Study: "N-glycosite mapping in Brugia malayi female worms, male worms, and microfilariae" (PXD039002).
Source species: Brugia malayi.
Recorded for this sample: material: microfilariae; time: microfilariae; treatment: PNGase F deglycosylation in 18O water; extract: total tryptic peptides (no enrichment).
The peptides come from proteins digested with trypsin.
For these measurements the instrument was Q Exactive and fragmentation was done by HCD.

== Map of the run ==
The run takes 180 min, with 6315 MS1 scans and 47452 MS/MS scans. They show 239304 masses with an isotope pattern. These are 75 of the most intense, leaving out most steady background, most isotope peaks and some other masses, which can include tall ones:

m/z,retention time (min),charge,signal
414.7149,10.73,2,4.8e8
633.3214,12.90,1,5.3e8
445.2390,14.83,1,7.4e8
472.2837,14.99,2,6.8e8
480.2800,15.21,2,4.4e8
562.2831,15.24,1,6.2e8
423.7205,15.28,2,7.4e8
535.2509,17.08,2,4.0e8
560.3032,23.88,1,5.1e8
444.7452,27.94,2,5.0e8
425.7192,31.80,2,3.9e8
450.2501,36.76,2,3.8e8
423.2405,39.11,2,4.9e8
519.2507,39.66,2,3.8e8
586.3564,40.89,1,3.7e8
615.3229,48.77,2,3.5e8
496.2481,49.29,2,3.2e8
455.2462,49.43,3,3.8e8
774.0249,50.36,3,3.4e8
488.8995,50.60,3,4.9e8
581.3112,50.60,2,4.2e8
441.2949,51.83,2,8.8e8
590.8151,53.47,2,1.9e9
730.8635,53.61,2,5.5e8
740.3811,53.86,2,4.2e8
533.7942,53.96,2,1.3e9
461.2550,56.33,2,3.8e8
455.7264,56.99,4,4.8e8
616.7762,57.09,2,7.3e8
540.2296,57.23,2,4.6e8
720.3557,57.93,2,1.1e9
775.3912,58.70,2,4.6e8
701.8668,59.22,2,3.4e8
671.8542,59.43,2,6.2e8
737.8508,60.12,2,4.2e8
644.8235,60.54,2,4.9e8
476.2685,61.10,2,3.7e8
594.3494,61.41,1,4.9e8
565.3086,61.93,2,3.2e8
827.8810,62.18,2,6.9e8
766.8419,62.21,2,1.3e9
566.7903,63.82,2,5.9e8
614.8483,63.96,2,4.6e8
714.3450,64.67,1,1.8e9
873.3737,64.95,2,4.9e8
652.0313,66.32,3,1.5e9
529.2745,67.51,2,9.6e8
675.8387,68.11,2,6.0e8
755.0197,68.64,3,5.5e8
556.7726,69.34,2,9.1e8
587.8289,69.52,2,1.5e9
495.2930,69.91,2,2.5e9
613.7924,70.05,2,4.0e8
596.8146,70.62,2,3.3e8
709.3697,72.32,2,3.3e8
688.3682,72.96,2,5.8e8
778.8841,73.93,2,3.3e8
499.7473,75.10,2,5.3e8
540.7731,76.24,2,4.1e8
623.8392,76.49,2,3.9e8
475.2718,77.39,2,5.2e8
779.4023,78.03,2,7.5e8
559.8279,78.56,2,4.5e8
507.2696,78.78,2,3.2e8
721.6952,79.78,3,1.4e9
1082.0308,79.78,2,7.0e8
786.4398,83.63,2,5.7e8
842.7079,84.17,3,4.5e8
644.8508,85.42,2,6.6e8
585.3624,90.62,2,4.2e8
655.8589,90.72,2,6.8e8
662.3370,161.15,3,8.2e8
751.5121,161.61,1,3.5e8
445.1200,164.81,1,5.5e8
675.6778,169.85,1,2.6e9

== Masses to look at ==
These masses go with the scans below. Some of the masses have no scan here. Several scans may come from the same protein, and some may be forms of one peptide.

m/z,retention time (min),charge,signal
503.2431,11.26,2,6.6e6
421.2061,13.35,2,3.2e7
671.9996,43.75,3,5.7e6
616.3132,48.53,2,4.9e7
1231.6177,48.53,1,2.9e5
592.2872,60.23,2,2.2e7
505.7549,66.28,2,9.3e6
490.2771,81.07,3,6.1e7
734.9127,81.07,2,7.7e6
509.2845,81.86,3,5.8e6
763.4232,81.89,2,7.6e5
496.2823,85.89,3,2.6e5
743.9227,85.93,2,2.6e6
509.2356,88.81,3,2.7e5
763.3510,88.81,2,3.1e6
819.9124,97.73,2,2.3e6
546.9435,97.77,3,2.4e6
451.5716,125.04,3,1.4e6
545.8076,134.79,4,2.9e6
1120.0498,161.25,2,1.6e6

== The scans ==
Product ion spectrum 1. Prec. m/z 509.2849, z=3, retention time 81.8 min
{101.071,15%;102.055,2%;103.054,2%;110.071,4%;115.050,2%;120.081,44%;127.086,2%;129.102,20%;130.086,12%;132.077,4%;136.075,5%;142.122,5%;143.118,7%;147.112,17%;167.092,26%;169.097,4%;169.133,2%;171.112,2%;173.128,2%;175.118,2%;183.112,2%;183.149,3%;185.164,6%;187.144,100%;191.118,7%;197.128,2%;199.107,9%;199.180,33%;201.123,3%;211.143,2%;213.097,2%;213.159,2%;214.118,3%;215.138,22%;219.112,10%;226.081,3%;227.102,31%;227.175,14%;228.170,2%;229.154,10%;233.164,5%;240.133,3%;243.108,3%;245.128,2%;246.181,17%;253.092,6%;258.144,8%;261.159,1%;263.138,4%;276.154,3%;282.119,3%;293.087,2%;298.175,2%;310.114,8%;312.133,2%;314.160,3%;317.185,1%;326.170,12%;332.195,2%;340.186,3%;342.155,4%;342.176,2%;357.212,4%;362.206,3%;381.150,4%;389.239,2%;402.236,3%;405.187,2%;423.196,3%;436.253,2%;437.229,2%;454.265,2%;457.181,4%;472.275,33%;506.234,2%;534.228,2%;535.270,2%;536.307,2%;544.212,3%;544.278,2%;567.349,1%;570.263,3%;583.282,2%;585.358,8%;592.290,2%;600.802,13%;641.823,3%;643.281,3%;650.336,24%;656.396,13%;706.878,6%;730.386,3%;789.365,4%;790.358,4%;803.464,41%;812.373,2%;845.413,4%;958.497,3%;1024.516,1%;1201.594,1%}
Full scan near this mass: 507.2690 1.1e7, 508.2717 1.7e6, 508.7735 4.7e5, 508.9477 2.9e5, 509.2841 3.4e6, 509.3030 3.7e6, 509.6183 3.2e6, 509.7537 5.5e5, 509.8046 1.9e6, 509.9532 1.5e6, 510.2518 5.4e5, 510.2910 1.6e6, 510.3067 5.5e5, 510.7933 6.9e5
First choice: LLVNQLDH[+57.0215]FIEK
ID confidence: 90%
Other possibilities: none found
From: BMA-SPP-10 (bma-spp-10, A0A1U7F3L5)
Peak annotations: 101.071 -> Q immonium | 102.055 -> E immonium | 110.071 -> H immonium | 120.081 -> F immonium | 129.102 -> y1-H2O | 130.086 -> y1-NH3 | 147.112 -> y1 | 199.180 -> a2 | 227.175 -> b2 | 258.144 -> y2-H2O | 276.154 -> y2 | 342.176 -> internal-VNQ | 389.239 -> y3 | 423.196 -> internal-LDH[+57.0215] | 457.181 -> internal-DH[+57.0215]F | 535.270 -> y8-NH3(2+) | 536.307 -> y4 | 570.263 -> internal-LDH[+57.0215]F | 592.290 -> y9-NH3(2+) | 600.802 -> y9(2+) | 641.823 -> y10-NH3(2+) | 650.336 -> y10(2+) | 706.878 -> y11(2+) | 730.386 -> y5 | 845.413 -> y6 | 958.497 -> y7

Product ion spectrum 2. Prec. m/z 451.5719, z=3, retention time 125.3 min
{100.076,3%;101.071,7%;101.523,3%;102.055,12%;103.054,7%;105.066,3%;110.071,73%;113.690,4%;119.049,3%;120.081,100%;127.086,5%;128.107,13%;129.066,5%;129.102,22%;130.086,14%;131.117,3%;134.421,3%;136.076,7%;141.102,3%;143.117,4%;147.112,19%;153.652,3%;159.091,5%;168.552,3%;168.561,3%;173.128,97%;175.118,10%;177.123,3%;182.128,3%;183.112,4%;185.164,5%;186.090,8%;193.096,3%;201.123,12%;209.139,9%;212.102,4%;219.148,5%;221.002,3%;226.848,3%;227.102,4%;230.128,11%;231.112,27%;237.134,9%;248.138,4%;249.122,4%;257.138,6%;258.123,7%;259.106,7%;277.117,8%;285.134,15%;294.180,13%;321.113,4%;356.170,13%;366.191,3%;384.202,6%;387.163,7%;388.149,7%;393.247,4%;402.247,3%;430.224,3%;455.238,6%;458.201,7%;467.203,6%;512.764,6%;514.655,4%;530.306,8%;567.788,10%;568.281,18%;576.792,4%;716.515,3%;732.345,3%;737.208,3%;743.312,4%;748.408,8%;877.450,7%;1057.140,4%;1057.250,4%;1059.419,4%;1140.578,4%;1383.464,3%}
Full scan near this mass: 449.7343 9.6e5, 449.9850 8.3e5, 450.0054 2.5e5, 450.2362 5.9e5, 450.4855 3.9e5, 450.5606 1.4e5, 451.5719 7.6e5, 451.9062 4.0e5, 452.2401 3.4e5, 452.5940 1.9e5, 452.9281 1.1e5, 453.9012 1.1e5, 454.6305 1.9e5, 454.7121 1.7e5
First choice: SIQFEAFHVFK
ID confidence: 99%
Other possibilities: none found
From: Bm13872 (Bm13872, A0A0K0IZC6)
Peak annotations: 101.071 -> Q immonium | 102.055 -> E immonium | 110.071 -> H immonium | 120.081 -> F immonium | 129.102 -> y1-H2O | 130.086 -> y1-NH3 | 147.112 -> y1 | 173.128 -> a2 | 183.112 -> b2-H2O | 201.123 -> b2 | 209.139 -> internal-HV-CO | 237.134 -> internal-HV | 249.122 -> internal-FE-CO | 257.138 -> internal-FH-CO | 259.106 -> internal-FE-H2O | 277.117 -> internal-FE | 285.134 -> internal-FH | 294.180 -> y2 | 356.170 -> internal-AFH | 366.191 -> y6-NH3(2+) | 384.202 -> internal-FHV | 393.247 -> y3 | 430.224 -> y7-H2O(2+) | 455.238 -> internal-AFHV | 512.764 -> y8(2+) | 530.306 -> y4 | 567.788 -> y9-H2O(2+) | 568.281 -> y9-NH3(2+) | 576.792 -> y9(2+) | 748.408 -> y6 | 877.450 -> y7

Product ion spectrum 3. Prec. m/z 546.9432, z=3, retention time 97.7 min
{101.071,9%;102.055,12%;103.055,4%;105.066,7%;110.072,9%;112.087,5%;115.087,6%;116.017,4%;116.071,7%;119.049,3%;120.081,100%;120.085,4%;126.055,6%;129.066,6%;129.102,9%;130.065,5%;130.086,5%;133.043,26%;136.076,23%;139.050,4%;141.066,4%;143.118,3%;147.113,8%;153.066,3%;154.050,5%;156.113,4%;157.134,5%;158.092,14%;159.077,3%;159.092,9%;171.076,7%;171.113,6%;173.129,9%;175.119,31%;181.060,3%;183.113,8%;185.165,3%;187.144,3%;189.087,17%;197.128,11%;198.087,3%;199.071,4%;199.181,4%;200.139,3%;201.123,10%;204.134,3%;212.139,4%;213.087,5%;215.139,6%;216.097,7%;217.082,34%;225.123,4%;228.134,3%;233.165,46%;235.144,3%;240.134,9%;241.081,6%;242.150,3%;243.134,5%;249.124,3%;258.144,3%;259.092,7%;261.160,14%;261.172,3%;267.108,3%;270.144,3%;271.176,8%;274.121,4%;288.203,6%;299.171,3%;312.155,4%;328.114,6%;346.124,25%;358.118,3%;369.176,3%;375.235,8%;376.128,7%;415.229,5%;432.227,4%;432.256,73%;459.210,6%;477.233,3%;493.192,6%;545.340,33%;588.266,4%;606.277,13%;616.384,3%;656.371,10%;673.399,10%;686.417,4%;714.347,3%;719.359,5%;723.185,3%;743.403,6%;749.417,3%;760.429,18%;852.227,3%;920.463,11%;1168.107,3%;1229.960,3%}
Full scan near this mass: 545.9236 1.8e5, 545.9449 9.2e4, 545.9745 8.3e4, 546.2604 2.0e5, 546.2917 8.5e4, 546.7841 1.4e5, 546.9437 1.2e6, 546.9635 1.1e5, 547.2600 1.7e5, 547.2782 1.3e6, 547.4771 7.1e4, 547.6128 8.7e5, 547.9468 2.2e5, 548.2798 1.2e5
First choice: FISEEIC[+57.0215]SQLGSLR
ID confidence: 99%
Other possibilities: none found
From: BMA-SPP-10 (bma-spp-10, A0A1U7F3L5)
Peak annotations: 101.071 -> Q immonium | 102.055 -> E immonium | 112.087 -> R-NH3 immonium | 120.081 -> F immonium | 133.043 -> C(cam) immonium | 143.118 -> internal-LG-CO | 158.092 -> y1-NH3 | 171.113 -> internal-LG | 173.129 -> internal-IS-CO | 175.119 -> y1 | 183.113 -> internal-IS-H2O | 189.087 -> internal-SE-CO | 198.087 -> internal-SQ-H2O | 199.071 -> internal-SE-H2O | 201.123 -> internal-IS | 215.139 -> internal-EI-CO | 216.097 -> internal-SQ | 217.082 -> internal-SE | 225.123 -> internal-EI-H2O | 233.165 -> a2 | 240.134 -> internal-LGS-H2O | 241.081 -> internal-EE-H2O | 242.150 -> internal-QL | 243.134 -> internal-EI | 258.144 -> internal-LGS | 259.092 -> internal-EE | 261.160 -> b2 | 271.176 -> y2-NH3 | 274.121 -> internal-IC[+57.0215] | 288.203 -> y2 | 299.171 -> internal-QLG | 328.114 -> internal-SEE-H2O | 346.124 -> internal-SEE | 358.118 -> internal-C[+57.0215]SQ-H2O | 375.235 -> y3 | 376.128 -> internal-C[+57.0215]SQ | 415.229 -> y4-NH3 | 432.256 -> y4 | 459.210 -> internal-ISEE | 477.233 -> b4 | 545.340 -> y5 | 588.266 -> b5-H2O | 606.277 -> b5 | 656.371 -> y6-NH3 | 673.399 -> y6 | 719.359 -> b6 | 743.403 -> y7-NH3 | 760.429 -> y7 | 920.463 -> y8

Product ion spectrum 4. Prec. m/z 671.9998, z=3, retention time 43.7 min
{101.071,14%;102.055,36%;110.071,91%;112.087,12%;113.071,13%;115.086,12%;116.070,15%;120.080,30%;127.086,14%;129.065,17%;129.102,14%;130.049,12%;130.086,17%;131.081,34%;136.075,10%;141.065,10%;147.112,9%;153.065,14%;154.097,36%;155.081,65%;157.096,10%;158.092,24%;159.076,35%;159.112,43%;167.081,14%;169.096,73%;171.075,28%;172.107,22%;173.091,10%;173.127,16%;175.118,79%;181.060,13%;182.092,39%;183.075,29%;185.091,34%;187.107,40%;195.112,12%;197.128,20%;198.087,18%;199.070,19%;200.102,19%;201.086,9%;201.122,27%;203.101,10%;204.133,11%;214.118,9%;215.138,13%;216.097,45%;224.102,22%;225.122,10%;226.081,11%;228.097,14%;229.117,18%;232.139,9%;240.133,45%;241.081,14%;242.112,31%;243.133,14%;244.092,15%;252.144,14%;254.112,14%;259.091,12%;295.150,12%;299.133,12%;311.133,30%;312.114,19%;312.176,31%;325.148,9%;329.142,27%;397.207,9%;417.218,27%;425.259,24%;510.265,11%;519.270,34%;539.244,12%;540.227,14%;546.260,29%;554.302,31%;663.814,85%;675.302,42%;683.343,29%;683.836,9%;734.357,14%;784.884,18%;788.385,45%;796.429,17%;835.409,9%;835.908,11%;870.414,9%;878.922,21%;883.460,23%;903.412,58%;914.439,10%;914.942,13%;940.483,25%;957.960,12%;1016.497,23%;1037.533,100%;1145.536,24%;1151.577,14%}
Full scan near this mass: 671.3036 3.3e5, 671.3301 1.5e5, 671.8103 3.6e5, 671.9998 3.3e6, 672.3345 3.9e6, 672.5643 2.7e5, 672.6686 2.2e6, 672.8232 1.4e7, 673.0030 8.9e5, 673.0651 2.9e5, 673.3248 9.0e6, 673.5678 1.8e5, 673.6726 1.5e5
First choice: VSASTTTNTNPGSLEEIHR
ID confidence: 99%
Other possibilities: none found
From: BMA-TOMM-40 (bma-tomm-40, A0A0K0J5D0)
Peak annotations: 102.055 -> E immonium | 110.071 -> H immonium | 112.087 -> R-NH3 immonium | 158.092 -> y1-NH3 | 159.112 -> a2 | 169.096 -> b2-H2O | 175.118 -> y1 | 187.107 -> b2 | 224.102 -> internal-PGS-H2O | 240.133 -> b3-H2O | 242.112 -> internal-PGS | 295.150 -> y2-NH3 | 312.176 -> y2 | 425.259 -> y3 | 510.265 -> y9-H2O(2+) | 519.270 -> y9(2+) | 554.302 -> y4 | 683.343 -> y5 | 683.836 -> y12(2+) | 734.357 -> y13(2+) | 784.884 -> y14(2+) | 796.429 -> y6 | 835.409 -> y15(2+) | 835.908 -> y15(2+) isotope | 870.414 -> y16-NH3(2+) | 878.922 -> y16(2+) | 883.460 -> y7 | 914.439 -> y17(2+) | 914.942 -> y17(2+) isotope | 940.483 -> y8 | 957.960 -> y18(2+) | 1037.533 -> y9 | 1151.577 -> y10

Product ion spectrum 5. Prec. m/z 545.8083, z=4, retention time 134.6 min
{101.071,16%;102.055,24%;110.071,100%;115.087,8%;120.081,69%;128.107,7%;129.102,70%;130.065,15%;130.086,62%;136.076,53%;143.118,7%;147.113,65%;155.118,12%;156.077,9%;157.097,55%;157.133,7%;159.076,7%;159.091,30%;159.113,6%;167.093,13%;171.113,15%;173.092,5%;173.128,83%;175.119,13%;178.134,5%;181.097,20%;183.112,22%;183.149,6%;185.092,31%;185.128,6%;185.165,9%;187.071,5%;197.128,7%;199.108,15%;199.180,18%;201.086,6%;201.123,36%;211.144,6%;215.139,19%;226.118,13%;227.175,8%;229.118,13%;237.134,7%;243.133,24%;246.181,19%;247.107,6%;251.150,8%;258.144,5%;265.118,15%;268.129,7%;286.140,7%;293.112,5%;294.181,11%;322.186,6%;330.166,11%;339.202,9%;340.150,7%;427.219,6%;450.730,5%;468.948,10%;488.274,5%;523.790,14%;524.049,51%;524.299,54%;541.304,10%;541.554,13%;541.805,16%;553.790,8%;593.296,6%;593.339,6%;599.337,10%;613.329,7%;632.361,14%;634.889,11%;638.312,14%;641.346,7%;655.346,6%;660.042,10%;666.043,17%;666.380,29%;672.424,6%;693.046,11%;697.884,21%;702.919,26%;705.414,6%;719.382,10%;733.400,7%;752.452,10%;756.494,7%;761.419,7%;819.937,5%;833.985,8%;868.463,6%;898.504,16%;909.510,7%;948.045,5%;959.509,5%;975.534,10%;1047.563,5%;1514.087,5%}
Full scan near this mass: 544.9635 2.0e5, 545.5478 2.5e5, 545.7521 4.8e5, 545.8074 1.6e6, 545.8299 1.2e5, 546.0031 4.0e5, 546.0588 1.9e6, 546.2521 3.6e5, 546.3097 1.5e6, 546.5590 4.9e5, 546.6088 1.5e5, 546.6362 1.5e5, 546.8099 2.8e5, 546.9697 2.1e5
First choice: SPTVEYVHTRPQILEALVK
ID confidence: 99%
Other possibilities: none found
From: Bm13872 (Bm13872, A0A0K0IZC6)
Peak annotations: 101.071 -> Q immonium | 102.055 -> E immonium | 110.071 -> H immonium | 129.102 -> y1-H2O | 130.086 -> y1-NH3 | 136.076 -> Y immonium | 147.113 -> y1 | 157.097 -> a2 | 185.092 -> b2 | 246.181 -> y2 | 258.144 -> a3 | 268.129 -> b3-H2O | 286.140 -> b3 | 330.166 -> internal-TVE | 339.202 -> internal-PQI | 427.219 -> internal-PTVE | 468.948 -> y12(3+) | 524.049 -> y18(4+) | 524.299 -> y18(4+) isotope | 541.554 -> precursor-NH3(4+) | 541.805 -> precursor-NH3(4+) isotope | 599.337 -> y15(3+) | 632.361 -> y16(3+) | 666.043 -> y17(3+) | 666.380 -> y17(3+) isotope | 672.424 -> y6 | 702.919 -> y12(2+) | 752.452 -> y13(2+) | 833.985 -> y14(2+) | 898.504 -> y15(2+) | 948.045 -> y16(2+) | 959.509 -> b17-NH3(2+)

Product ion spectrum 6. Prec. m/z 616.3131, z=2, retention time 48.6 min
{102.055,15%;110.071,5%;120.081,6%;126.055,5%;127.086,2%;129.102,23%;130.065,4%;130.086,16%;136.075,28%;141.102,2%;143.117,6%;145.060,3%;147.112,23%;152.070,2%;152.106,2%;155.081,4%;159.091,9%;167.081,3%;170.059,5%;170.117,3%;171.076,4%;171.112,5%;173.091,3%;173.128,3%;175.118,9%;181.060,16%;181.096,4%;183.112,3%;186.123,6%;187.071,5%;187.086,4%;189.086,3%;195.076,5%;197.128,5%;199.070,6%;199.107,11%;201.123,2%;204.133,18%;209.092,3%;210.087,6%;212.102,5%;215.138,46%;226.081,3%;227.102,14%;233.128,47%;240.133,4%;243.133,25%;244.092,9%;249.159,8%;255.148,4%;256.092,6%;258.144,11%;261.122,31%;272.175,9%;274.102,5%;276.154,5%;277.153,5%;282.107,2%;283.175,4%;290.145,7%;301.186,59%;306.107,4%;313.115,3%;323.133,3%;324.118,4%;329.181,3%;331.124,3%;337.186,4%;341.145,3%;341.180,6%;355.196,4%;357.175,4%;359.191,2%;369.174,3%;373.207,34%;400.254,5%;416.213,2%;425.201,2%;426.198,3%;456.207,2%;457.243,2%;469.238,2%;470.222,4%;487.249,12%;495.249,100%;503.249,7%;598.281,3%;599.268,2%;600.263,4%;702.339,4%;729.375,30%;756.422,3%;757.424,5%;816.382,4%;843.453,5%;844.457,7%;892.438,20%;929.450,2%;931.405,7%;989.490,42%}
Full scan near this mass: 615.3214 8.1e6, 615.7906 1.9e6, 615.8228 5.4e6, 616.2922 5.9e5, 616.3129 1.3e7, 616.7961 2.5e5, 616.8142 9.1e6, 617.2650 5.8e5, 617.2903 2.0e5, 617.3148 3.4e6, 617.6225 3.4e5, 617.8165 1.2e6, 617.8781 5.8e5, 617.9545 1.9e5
First choice: LEPYLENPEK
ID confidence: 99%
Other possibilities: none found
From: BMA-SPP-10 (bma-spp-10, A0A1U7F3L5)
Peak annotations: 102.055 -> E immonium | 129.102 -> y1-H2O | 130.086 -> y1-NH3 | 136.075 -> Y immonium | 147.112 -> y1 | 199.107 -> internal-EP-CO | 209.092 -> internal-EP-H2O | 212.102 -> internal-NP | 215.138 -> a2 | 226.081 -> internal-EN-H2O | 227.102 -> internal-EP | 233.128 -> internal-PY-CO | 243.133 -> b2 | 244.092 -> internal-EN | 249.159 -> internal-YL-CO | 258.144 -> y2-H2O | 261.122 -> internal-PY | 276.154 -> y2 | 277.153 -> internal-YL | 323.133 -> internal-ENP-H2O | 341.145 -> internal-ENP | 355.196 -> y3-H2O | 357.175 -> internal-LEN | 373.207 -> y3 | 469.238 -> y4-H2O | 470.222 -> y4-NH3 | 487.249 -> y4 | 495.249 -> y8(2+) | 503.249 -> b4 | 598.281 -> y5-H2O | 599.268 -> y5-NH3 | 729.375 -> y6 | 892.438 -> y7 | 989.490 -> y8

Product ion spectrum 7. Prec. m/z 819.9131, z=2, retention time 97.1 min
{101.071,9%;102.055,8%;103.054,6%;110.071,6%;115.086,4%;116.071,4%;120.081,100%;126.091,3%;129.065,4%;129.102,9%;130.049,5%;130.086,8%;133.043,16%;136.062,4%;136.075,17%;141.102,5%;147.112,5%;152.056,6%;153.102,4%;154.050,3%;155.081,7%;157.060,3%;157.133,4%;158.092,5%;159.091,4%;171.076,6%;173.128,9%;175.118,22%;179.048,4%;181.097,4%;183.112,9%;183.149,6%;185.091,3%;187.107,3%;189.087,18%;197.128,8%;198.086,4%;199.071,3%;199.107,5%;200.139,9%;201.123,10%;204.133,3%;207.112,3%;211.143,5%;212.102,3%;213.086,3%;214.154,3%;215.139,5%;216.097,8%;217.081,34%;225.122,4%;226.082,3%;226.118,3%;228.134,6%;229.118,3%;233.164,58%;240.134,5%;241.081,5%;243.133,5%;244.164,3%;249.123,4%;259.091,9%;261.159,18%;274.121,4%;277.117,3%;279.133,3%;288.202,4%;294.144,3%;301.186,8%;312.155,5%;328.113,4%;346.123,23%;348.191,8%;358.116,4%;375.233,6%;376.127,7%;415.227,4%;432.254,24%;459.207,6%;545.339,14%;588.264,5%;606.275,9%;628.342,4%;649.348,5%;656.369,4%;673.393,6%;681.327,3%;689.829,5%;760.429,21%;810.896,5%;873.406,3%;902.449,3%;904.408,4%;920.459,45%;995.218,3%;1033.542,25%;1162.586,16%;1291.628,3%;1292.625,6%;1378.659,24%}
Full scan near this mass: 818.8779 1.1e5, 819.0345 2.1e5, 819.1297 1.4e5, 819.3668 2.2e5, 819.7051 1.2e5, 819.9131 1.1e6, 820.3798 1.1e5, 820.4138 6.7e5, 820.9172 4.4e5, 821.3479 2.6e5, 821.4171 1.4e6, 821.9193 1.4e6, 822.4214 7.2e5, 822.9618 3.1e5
Same neutral mass as scan 3, in a different charge state. The peaks in common include that scan's y1, y2, y3, y4, y5, y6, y7 and y8.
First choice: FISEEIC[+57.0215]SQLGSLR
ID confidence: 99%
Other possibilities: none found
From: BMA-SPP-10 (bma-spp-10, A0A1U7F3L5)
Peak annotations: 101.071 -> Q immonium | 102.055 -> E immonium | 120.081 -> F immonium | 133.043 -> C(cam) immonium | 158.092 -> y1-NH3 | 173.128 -> internal-IS-CO | 175.118 -> y1 | 183.112 -> internal-IS-H2O | 189.087 -> internal-SE-CO | 198.086 -> internal-SQ-H2O | 199.071 -> internal-SE-H2O | 201.123 -> internal-IS | 215.139 -> internal-EI-CO | 216.097 -> internal-SQ | 217.081 -> internal-SE | 225.122 -> internal-EI-H2O | 233.164 -> a2 | 241.081 -> internal-EE-H2O | 243.133 -> internal-EI | 259.091 -> internal-EE | 261.159 -> b2 | 274.121 -> internal-IC[+57.0215] | 288.202 -> y2 | 328.113 -> internal-SEE-H2O | 346.123 -> internal-SEE | 348.191 -> b3 | 358.116 -> internal-C[+57.0215]SQ-H2O | 375.233 -> y3 | 376.127 -> internal-C[+57.0215]SQ | 415.227 -> y4-NH3 | 432.254 -> y4 | 459.207 -> internal-ISEE | 545.339 -> y5 | 588.264 -> b5-H2O | 606.275 -> b5 | 656.369 -> y6-NH3 | 673.393 -> y6 | 689.829 -> y12(2+) | 760.429 -> y7 | 810.896 -> precursor-H2O(2+) | 902.449 -> y8-H2O | 920.459 -> y8 | 1033.542 -> y9 | 1162.586 -> y10 | 1291.628 -> y11 | 1378.659 -> y12

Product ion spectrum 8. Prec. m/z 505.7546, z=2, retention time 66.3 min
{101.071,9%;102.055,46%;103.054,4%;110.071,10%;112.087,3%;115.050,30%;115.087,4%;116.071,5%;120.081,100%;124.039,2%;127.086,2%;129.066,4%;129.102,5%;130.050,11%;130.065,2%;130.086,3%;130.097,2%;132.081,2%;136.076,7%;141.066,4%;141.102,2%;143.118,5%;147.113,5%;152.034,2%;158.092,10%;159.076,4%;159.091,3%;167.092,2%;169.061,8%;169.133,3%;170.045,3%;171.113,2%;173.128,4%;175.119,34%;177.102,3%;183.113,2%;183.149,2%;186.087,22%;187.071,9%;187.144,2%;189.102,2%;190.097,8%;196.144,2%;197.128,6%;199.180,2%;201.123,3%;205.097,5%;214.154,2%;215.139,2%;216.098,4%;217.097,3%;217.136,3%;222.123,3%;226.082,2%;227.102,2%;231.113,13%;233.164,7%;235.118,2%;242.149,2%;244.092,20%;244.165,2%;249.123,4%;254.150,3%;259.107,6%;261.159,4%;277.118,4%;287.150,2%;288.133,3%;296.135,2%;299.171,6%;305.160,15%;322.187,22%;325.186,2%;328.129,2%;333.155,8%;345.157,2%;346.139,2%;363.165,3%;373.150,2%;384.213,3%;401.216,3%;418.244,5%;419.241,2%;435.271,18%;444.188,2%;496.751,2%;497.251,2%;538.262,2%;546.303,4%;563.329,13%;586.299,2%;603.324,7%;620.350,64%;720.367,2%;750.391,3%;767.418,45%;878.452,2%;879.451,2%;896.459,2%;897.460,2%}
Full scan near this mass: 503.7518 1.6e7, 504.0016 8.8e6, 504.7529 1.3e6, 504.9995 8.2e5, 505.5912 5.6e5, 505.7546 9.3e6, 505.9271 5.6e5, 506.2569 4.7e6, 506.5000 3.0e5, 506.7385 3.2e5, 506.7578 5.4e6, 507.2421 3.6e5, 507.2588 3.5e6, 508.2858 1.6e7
First choice: no confident match

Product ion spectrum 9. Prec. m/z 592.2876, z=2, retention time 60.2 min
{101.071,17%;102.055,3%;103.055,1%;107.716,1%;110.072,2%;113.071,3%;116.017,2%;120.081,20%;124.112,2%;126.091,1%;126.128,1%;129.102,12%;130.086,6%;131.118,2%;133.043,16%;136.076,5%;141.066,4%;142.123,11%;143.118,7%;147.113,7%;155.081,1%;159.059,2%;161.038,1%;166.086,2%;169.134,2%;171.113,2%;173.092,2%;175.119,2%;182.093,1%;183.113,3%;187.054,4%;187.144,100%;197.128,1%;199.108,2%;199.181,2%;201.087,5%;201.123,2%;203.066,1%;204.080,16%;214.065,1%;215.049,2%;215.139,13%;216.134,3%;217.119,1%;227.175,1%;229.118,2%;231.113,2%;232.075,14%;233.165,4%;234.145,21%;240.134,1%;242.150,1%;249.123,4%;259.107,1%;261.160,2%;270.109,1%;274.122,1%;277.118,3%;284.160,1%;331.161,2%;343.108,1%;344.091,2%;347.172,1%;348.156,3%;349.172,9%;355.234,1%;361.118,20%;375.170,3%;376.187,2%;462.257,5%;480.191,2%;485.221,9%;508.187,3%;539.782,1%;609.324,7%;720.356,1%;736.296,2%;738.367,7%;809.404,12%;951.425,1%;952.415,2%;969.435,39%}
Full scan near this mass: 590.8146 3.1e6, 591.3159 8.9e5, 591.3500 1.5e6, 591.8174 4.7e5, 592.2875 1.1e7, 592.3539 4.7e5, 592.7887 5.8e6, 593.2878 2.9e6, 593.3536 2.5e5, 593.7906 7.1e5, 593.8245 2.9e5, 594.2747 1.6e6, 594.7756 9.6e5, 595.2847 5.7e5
First choice: TIC[+57.0215]AEFLDSK
ID confidence: 99%
Other possibilities: none found
From: Bm13872 (Bm13872, A0A0K0IZC6)
Peak annotations: 102.055 -> E immonium | 120.081 -> F immonium | 129.102 -> y1-H2O | 130.086 -> y1-NH3 | 133.043 -> C(cam) immonium | 147.113 -> y1 | 173.092 -> internal-AE-CO | 187.144 -> a2 | 197.128 -> b2-H2O | 201.087 -> internal-AE | 201.123 -> internal-LD-CO | 203.066 -> internal-DS | 204.080 -> internal-C[+57.0215]A-CO | 215.139 -> b2 | 216.134 -> y2-H2O | 217.119 -> y2-NH3 | 229.118 -> internal-LD | 232.075 -> internal-C[+57.0215]A | 233.165 -> internal-FL-CO | 234.145 -> y2 | 249.123 -> internal-EF-CO | 259.107 -> internal-EF-H2O | 261.160 -> internal-FL | 274.122 -> internal-IC[+57.0215] | 277.118 -> internal-EF | 331.161 -> y3-H2O | 343.108 -> internal-C[+57.0215]AE-H2O | 347.172 -> a3 | 348.156 -> internal-AEF | 349.172 -> y3 | 361.118 -> internal-C[+57.0215]AE | 375.170 -> b3 | 376.187 -> internal-FLD | 462.257 -> y4 | 485.221 -> y8(2+) | 508.187 -> internal-C[+57.0215]AEF | 609.324 -> y5 | 720.356 -> y6-H2O | 738.367 -> y6 | 809.404 -> y7 | 951.425 -> y8-H2O | 952.415 -> y8-NH3 | 969.435 -> y8

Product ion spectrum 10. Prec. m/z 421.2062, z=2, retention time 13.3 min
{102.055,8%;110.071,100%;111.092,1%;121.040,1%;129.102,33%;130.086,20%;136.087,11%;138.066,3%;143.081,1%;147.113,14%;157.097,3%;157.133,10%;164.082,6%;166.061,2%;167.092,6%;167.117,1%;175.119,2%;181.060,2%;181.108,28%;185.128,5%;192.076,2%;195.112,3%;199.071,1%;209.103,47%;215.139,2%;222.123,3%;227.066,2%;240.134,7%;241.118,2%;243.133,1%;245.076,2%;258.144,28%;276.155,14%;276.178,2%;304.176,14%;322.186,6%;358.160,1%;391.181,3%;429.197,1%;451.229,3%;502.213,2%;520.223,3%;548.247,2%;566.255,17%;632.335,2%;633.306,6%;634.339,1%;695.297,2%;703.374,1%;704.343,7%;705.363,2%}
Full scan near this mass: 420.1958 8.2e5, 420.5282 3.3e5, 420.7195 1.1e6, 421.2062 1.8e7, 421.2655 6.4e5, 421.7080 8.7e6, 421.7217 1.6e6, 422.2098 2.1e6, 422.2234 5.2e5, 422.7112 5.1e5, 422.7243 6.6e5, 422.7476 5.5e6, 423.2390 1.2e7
First choice: HAIEDEK
ID confidence: 99%
Other possibilities: none found
From: BMA-SPP-10 (bma-spp-10, A0A1U7F3L5)
Peak annotations: 102.055 -> E immonium | 110.071 -> H immonium | 129.102 -> y1-H2O | 130.086 -> y1-NH3 | 147.113 -> y1 | 157.133 -> internal-AI-CO | 181.108 -> a2 | 185.128 -> internal-AI | 209.103 -> b2 | 215.139 -> internal-IE-CO | 227.066 -> internal-ED-H2O | 243.133 -> internal-IE | 245.076 -> internal-ED | 258.144 -> y2-H2O | 276.155 -> y2 | 304.176 -> b3-H2O | 322.186 -> b3 | 358.160 -> internal-IED | 391.181 -> y3 | 429.197 -> internal-AIED | 451.229 -> b4 | 502.213 -> y4-H2O | 520.223 -> y4 | 548.247 -> b5-H2O | 566.255 -> b5 | 633.306 -> y5 | 695.297 -> b6 | 704.343 -> y6

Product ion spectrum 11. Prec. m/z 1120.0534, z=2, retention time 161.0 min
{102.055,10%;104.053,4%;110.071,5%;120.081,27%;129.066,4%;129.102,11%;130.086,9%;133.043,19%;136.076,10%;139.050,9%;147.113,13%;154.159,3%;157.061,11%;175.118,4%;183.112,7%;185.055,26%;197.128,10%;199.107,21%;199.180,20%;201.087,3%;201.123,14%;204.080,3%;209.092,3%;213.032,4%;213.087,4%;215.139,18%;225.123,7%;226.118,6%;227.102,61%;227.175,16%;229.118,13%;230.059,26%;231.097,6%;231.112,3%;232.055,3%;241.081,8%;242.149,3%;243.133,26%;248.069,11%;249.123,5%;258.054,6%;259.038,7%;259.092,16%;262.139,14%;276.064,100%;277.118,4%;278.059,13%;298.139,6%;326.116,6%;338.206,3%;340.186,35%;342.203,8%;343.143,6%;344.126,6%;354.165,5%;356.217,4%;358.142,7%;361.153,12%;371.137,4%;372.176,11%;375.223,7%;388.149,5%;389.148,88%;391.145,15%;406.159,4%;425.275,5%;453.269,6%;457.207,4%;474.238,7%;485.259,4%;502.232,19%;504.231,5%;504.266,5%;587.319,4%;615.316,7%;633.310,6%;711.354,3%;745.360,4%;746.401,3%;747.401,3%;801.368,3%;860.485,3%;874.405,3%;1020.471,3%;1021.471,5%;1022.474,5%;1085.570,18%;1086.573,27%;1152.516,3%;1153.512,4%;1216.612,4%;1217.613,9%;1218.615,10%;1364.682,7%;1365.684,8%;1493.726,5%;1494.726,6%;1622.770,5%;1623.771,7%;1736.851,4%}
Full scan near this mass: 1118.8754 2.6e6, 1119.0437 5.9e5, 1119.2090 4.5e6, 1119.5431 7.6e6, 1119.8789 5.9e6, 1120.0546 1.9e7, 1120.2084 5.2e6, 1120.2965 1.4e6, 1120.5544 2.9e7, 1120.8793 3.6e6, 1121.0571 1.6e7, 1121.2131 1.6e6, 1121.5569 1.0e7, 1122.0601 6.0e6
First choice: C[+57.0215]DLLLEEFMPELIEELDK via the M+3 peak
ID confidence: 90%
Other possibilities: none found
From: BMA-SPP-10 (bma-spp-10, A0A1U7F3L5)
Peak annotations: 102.055 -> E immonium | 104.053 -> M immonium | 120.081 -> F immonium | 129.102 -> y1-H2O | 130.086 -> y1-NH3 | 133.043 -> a1 | 147.113 -> y1 | 248.069 -> a2 | 258.054 -> b2-H2O | 262.139 -> y2 | 276.064 -> b2 | 338.206 -> internal-LLE-H2O | 340.186 -> internal-PEL | 342.203 -> internal-DLL | 354.165 -> internal-LEE-H2O | 356.217 -> internal-LLE | 358.142 -> internal-MPE | 361.153 -> a3 | 371.137 -> b3-H2O | 372.176 -> internal-LEE | 375.223 -> y3 | 388.149 -> internal-EEF-H2O | 389.148 -> b3 | 406.159 -> internal-EEF | 453.269 -> internal-PELI | 474.238 -> a4 | 485.259 -> internal-LLEE | 502.232 -> b4 | 504.266 -> y4 | 587.319 -> a5 | 615.316 -> b5 | 633.310 -> y5 | 711.354 -> internal-PELIEE | 1020.471 -> b8 | 1021.471 -> b8 isotope | 1022.474 -> b8 2nd isotope | 1085.570 -> y9 | 1086.573 -> y9 isotope | 1216.612 -> y10 | 1217.613 -> y10 isotope | 1218.615 -> y10 2nd isotope

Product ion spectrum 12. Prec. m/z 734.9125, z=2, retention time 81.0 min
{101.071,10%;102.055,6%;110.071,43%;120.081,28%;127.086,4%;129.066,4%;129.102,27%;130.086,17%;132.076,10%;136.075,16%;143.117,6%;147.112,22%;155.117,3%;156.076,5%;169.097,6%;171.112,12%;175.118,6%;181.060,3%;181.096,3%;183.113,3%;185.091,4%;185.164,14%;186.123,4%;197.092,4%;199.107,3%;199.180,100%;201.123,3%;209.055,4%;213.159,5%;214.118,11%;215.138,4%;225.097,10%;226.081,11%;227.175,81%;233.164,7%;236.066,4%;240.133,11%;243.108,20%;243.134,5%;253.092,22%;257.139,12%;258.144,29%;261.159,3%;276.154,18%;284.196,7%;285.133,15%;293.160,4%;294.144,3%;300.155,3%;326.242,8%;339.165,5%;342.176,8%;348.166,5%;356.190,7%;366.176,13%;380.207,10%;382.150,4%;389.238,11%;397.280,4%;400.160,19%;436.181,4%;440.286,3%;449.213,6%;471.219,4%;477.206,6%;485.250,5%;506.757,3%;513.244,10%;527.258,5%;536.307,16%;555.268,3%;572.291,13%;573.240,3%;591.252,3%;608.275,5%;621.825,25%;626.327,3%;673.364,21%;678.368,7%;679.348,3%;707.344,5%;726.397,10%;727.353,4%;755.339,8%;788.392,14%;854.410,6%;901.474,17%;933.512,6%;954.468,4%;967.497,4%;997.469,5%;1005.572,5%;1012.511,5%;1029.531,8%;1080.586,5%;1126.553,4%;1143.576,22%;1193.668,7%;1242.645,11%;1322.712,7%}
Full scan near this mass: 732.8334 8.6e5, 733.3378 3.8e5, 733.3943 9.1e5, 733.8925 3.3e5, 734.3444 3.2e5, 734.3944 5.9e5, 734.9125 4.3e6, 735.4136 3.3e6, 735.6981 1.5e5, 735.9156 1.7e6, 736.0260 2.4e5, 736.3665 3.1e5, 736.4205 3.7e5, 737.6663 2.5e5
Relative to scan 1, this peptide measures about 57.02 Da lighter. Recurring here: that scan's b2, y1, y2, y3 and y4. Shifted by that mass, divided by the ion's charge: that scan's y5 to 673.364, y6 to 788.392, y7 to 901.474, y9(2+) to 572.291, y10(2+) to 621.825.
First choice: LLVNQLDHFIEK
ID confidence: 99%
Other possibilities: none found
From: BMA-SPP-10 (bma-spp-10, A0A1U7F3L5)
Peak annotations: 101.071 -> Q immonium | 102.055 -> E immonium | 110.071 -> H immonium | 120.081 -> F immonium | 129.102 -> y1-H2O | 130.086 -> y1-NH3 | 147.112 -> y1 | 185.164 -> internal-LV-CO | 186.123 -> internal-VN-CO | 199.180 -> a2 | 213.159 -> internal-LV | 214.118 -> internal-VN | 215.138 -> internal-IE-CO | 225.097 -> internal-DH-CO | 227.175 -> b2 | 233.164 -> internal-FI-CO | 243.108 -> internal-NQ | 243.134 -> internal-IE | 253.092 -> internal-DH | 257.139 -> internal-HF-CO | 258.144 -> y2-H2O | 261.159 -> internal-FI | 276.154 -> y2 | 285.133 -> internal-HF | 326.242 -> b3 | 342.176 -> internal-VNQ | 356.190 -> internal-NQL | 366.176 -> internal-LDH | 389.238 -> y3 | 400.160 -> internal-DHF | 440.286 -> b4 | 471.219 -> internal-NQLD | 506.757 -> y8-NH3(2+) | 513.244 -> internal-LDHF | 527.258 -> internal-HFIE | 536.307 -> y4 | 572.291 -> y9(2+) | 621.825 -> y10(2+) | 673.364 -> y5 | 678.368 -> y11(2+) | 726.397 -> precursor-NH3(2+) | 788.392 -> y6 | 901.474 -> y7 | 933.512 -> b8 | 1012.511 -> y8-NH3 | 1029.531 -> y8 | 1080.586 -> b9 | 1126.553 -> y9-NH3 | 1143.576 -> y9 | 1193.668 -> b10 | 1242.645 -> y10 | 1322.712 -> b11

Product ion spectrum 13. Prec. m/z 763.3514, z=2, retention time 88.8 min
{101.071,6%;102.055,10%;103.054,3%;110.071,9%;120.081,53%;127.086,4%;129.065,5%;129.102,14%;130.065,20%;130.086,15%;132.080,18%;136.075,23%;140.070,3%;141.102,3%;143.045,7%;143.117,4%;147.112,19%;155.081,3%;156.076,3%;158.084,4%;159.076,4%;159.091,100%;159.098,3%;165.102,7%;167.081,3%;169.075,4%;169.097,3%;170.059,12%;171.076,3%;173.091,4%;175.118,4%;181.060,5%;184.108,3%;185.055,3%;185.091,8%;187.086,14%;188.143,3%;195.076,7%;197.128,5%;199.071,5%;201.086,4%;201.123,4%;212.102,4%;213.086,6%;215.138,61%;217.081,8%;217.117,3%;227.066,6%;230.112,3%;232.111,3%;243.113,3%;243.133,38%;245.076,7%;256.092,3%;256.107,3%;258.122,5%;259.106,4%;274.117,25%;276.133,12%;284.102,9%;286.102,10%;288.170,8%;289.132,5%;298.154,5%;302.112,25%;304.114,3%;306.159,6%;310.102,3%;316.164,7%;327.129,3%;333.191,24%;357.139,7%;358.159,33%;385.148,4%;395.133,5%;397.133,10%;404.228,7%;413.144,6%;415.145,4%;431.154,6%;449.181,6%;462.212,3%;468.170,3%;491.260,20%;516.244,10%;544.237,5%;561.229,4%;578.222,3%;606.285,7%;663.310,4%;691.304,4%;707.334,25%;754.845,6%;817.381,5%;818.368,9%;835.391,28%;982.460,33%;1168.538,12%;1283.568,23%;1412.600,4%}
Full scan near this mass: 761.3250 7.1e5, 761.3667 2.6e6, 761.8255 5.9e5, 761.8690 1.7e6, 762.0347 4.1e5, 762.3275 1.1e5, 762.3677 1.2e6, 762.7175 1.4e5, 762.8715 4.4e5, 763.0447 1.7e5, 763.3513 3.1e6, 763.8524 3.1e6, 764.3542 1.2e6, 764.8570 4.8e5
First choice: IEDWFQTDSAWK
ID confidence: 99%
Other possibilities: none found
From: Electron transfer flavoprotein-ubiquinone oxidoreductase (Bma-let-721.1, A0A5S6PAY8)
Peak annotations: 101.071 -> Q immonium | 102.055 -> E immonium | 120.081 -> F immonium | 129.102 -> y1-H2O | 130.086 -> y1-NH3 | 147.112 -> y1 | 159.076 -> internal-SA | 159.091 -> W immonium | 199.071 -> internal-TD-H2O | 212.102 -> internal-QT-H2O | 215.138 -> a2 | 217.081 -> internal-TD | 227.066 -> internal-ED-H2O | 230.112 -> internal-QT | 243.133 -> b2 | 245.076 -> internal-ED | 258.122 -> internal-AW | 274.117 -> internal-DW-CO | 276.133 -> internal-FQ | 286.102 -> internal-TDS-H2O | 302.112 -> internal-DW | 304.114 -> internal-TDS | 316.164 -> y2-NH3 | 333.191 -> y2 | 358.159 -> b3 | 404.228 -> y3 | 413.144 -> internal-EDW-H2O | 431.154 -> internal-EDW | 449.181 -> internal-DWF | 462.212 -> internal-WFQ | 491.260 -> y4 | 516.244 -> a4 | 544.237 -> b4 | 578.222 -> internal-EDWF | 606.285 -> y5 | 663.310 -> a5 | 691.304 -> b5 | 707.334 -> y6 | 817.381 -> y7-H2O | 818.368 -> y7-NH3 | 835.391 -> y7 | 982.460 -> y8 | 1168.538 -> y9 | 1283.568 -> y10 | 1412.600 -> y11

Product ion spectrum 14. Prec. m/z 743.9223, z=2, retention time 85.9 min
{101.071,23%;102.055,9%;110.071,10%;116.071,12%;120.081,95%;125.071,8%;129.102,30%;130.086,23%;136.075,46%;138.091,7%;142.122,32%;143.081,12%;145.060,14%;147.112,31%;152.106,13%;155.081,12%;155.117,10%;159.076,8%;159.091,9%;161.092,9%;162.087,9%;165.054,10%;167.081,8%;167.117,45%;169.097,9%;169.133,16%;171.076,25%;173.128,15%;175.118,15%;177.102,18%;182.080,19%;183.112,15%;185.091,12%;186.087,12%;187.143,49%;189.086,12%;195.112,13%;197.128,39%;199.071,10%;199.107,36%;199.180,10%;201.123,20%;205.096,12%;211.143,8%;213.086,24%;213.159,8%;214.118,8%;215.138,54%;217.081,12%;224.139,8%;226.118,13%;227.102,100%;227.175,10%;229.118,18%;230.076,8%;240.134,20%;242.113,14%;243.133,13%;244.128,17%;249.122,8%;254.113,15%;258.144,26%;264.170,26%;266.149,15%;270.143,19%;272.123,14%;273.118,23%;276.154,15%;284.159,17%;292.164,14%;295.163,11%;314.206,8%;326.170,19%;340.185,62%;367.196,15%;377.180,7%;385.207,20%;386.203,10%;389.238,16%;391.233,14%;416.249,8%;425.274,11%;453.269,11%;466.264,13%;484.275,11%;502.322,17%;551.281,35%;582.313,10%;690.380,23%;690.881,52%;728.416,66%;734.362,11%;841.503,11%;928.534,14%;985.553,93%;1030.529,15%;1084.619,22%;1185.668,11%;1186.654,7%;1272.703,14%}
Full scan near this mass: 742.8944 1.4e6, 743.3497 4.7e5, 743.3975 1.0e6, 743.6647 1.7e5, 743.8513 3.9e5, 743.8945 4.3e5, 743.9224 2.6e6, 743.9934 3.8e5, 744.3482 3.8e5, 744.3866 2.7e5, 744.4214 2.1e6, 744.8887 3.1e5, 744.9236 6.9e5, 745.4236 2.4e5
First choice: LTSTVGSLPELLEK
ID confidence: 99%
Other possibilities: none found
From: Bm13830 (Bm1_07180, A0A5S6PAN6)
Peak annotations: 102.055 -> E immonium | 129.102 -> y1-H2O | 130.086 -> y1-NH3 | 147.112 -> y1 | 187.143 -> a2 | 197.128 -> b2-H2O | 215.138 -> b2 | 226.118 -> internal-VGS-H2O | 244.128 -> internal-VGS | 258.144 -> y2-H2O | 276.154 -> y2 | 284.159 -> b3-H2O | 340.185 -> internal-LPE | 385.207 -> b4-H2O | 389.238 -> y3 | 453.269 -> internal-LPEL | 484.275 -> b5-H2O | 502.322 -> y4 | 582.313 -> internal-PELLE | 728.416 -> y6 | 841.503 -> y7 | 928.534 -> y8 | 985.553 -> y9 | 1084.619 -> y10 | 1185.668 -> y11 | 1272.703 -> y12

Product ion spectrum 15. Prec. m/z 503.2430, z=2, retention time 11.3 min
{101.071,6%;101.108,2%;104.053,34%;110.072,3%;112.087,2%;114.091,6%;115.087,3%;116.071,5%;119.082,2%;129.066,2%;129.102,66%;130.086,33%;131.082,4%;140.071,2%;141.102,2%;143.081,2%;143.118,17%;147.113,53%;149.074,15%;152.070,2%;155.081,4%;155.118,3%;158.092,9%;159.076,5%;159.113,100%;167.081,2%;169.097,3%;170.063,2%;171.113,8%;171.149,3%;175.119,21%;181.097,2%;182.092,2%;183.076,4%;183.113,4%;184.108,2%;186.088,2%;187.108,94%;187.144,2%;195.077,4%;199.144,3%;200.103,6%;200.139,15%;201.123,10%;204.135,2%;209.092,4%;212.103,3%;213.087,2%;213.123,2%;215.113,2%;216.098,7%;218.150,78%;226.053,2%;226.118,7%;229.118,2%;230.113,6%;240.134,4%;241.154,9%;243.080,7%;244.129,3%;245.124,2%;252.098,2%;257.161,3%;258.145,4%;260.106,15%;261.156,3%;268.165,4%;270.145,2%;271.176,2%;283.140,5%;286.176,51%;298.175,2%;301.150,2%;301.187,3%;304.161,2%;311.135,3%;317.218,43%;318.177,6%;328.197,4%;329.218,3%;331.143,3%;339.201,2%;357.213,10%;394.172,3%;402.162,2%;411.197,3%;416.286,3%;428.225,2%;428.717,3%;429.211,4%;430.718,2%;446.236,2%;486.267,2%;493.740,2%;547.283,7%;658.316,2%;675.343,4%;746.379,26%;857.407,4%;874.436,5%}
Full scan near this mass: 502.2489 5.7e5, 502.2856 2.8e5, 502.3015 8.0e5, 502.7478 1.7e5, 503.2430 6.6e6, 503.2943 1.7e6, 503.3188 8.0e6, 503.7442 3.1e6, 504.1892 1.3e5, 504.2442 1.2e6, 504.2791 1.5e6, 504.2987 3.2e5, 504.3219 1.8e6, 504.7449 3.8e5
First choice: MQAQTQGNK
ID confidence: 99%
Other possibilities: none found
From: BMA-TOMM-40 (bma-tomm-40, A0A0K0J5D0)
Peak annotations: 101.071 -> Q immonium | 101.108 -> K immonium | 104.053 -> M immonium | 129.102 -> y1-H2O | 130.086 -> y1-NH3 | 147.113 -> y1 | 243.080 -> b2-NH3 | 244.129 -> y2-NH3 | 260.106 -> b2 | 261.156 -> y2 | 301.150 -> y3-NH3 | 318.177 -> y3 | 331.143 -> b3 | 428.225 -> y4-H2O | 428.717 -> y8-H2O(2+) | 429.211 -> y4-NH3 | 446.236 -> y4 | 547.283 -> y5 | 658.316 -> y6-NH3 | 675.343 -> y6 | 746.379 -> y7 | 857.407 -> y8-NH3 | 874.436 -> y8

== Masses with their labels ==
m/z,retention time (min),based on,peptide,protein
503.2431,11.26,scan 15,MQAQTQGNK,bma-tomm-40
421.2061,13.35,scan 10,HAIEDEK,bma-spp-10
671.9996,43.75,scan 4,VSASTTTNTNPGSLEEIHR,bma-tomm-40
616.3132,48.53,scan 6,LEPYLENPEK,bma-spp-10
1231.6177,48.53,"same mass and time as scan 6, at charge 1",LEPYLENPEK,bma-spp-10
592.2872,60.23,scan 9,TIC[+57.0215]AEFLDSK,Bm13872 (A0A0K0IZC6)
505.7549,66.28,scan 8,not assigned,-
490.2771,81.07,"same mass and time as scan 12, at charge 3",LLVNQLDHFIEK,bma-spp-10
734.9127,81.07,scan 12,LLVNQLDHFIEK,bma-spp-10
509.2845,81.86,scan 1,LLVNQLDH[+57.0215]FIEK,bma-spp-10
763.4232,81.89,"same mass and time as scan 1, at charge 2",LLVNQLDH[+57.0215]FIEK,bma-spp-10
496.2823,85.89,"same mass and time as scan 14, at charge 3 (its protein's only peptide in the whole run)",LTSTVGSLPELLEK,Bm13830 (A0A5S6PAN6) (rests on one peptide)
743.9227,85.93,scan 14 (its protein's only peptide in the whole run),LTSTVGSLPELLEK,Bm13830 (A0A5S6PAN6) (rests on one peptide)
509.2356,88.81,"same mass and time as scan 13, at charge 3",IEDWFQTDSAWK,Bma-let-721.1
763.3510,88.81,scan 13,IEDWFQTDSAWK,Bma-let-721.1
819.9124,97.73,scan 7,FISEEIC[+57.0215]SQLGSLR,bma-spp-10
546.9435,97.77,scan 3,FISEEIC[+57.0215]SQLGSLR,bma-spp-10
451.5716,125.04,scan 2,SIQFEAFHVFK,Bm13872 (A0A0K0IZC6)
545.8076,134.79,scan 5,SPTVEYVHTRPQILEALVK,Bm13872 (A0A0K0IZC6)
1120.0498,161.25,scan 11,C[+57.0215]DLLLEEFMPELIEELDK via the M+3 peak,bma-spp-10

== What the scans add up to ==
- Scans 1, 3, 6, 7, 10, 11 and 12: 5 peptides of BMA-SPP-10 (bma-spp-10, A0A1U7F3L5). These scans cover residues 87-108, 158-164, 172-185 and 188-205 of its 350 residues.
- Scans 2, 5 and 9: 3 peptides of Bm13872 (Bm13872, A0A0K0IZC6). These scans cover residues 115-133, 198-207 and 270-280 of its 336 residues.
- Scans 4 and 15: 2 peptides of BMA-TOMM-40 (bma-tomm-40, A0A0K0J5D0). These scans cover residues 30-48 and 136-144 of its 325 residues.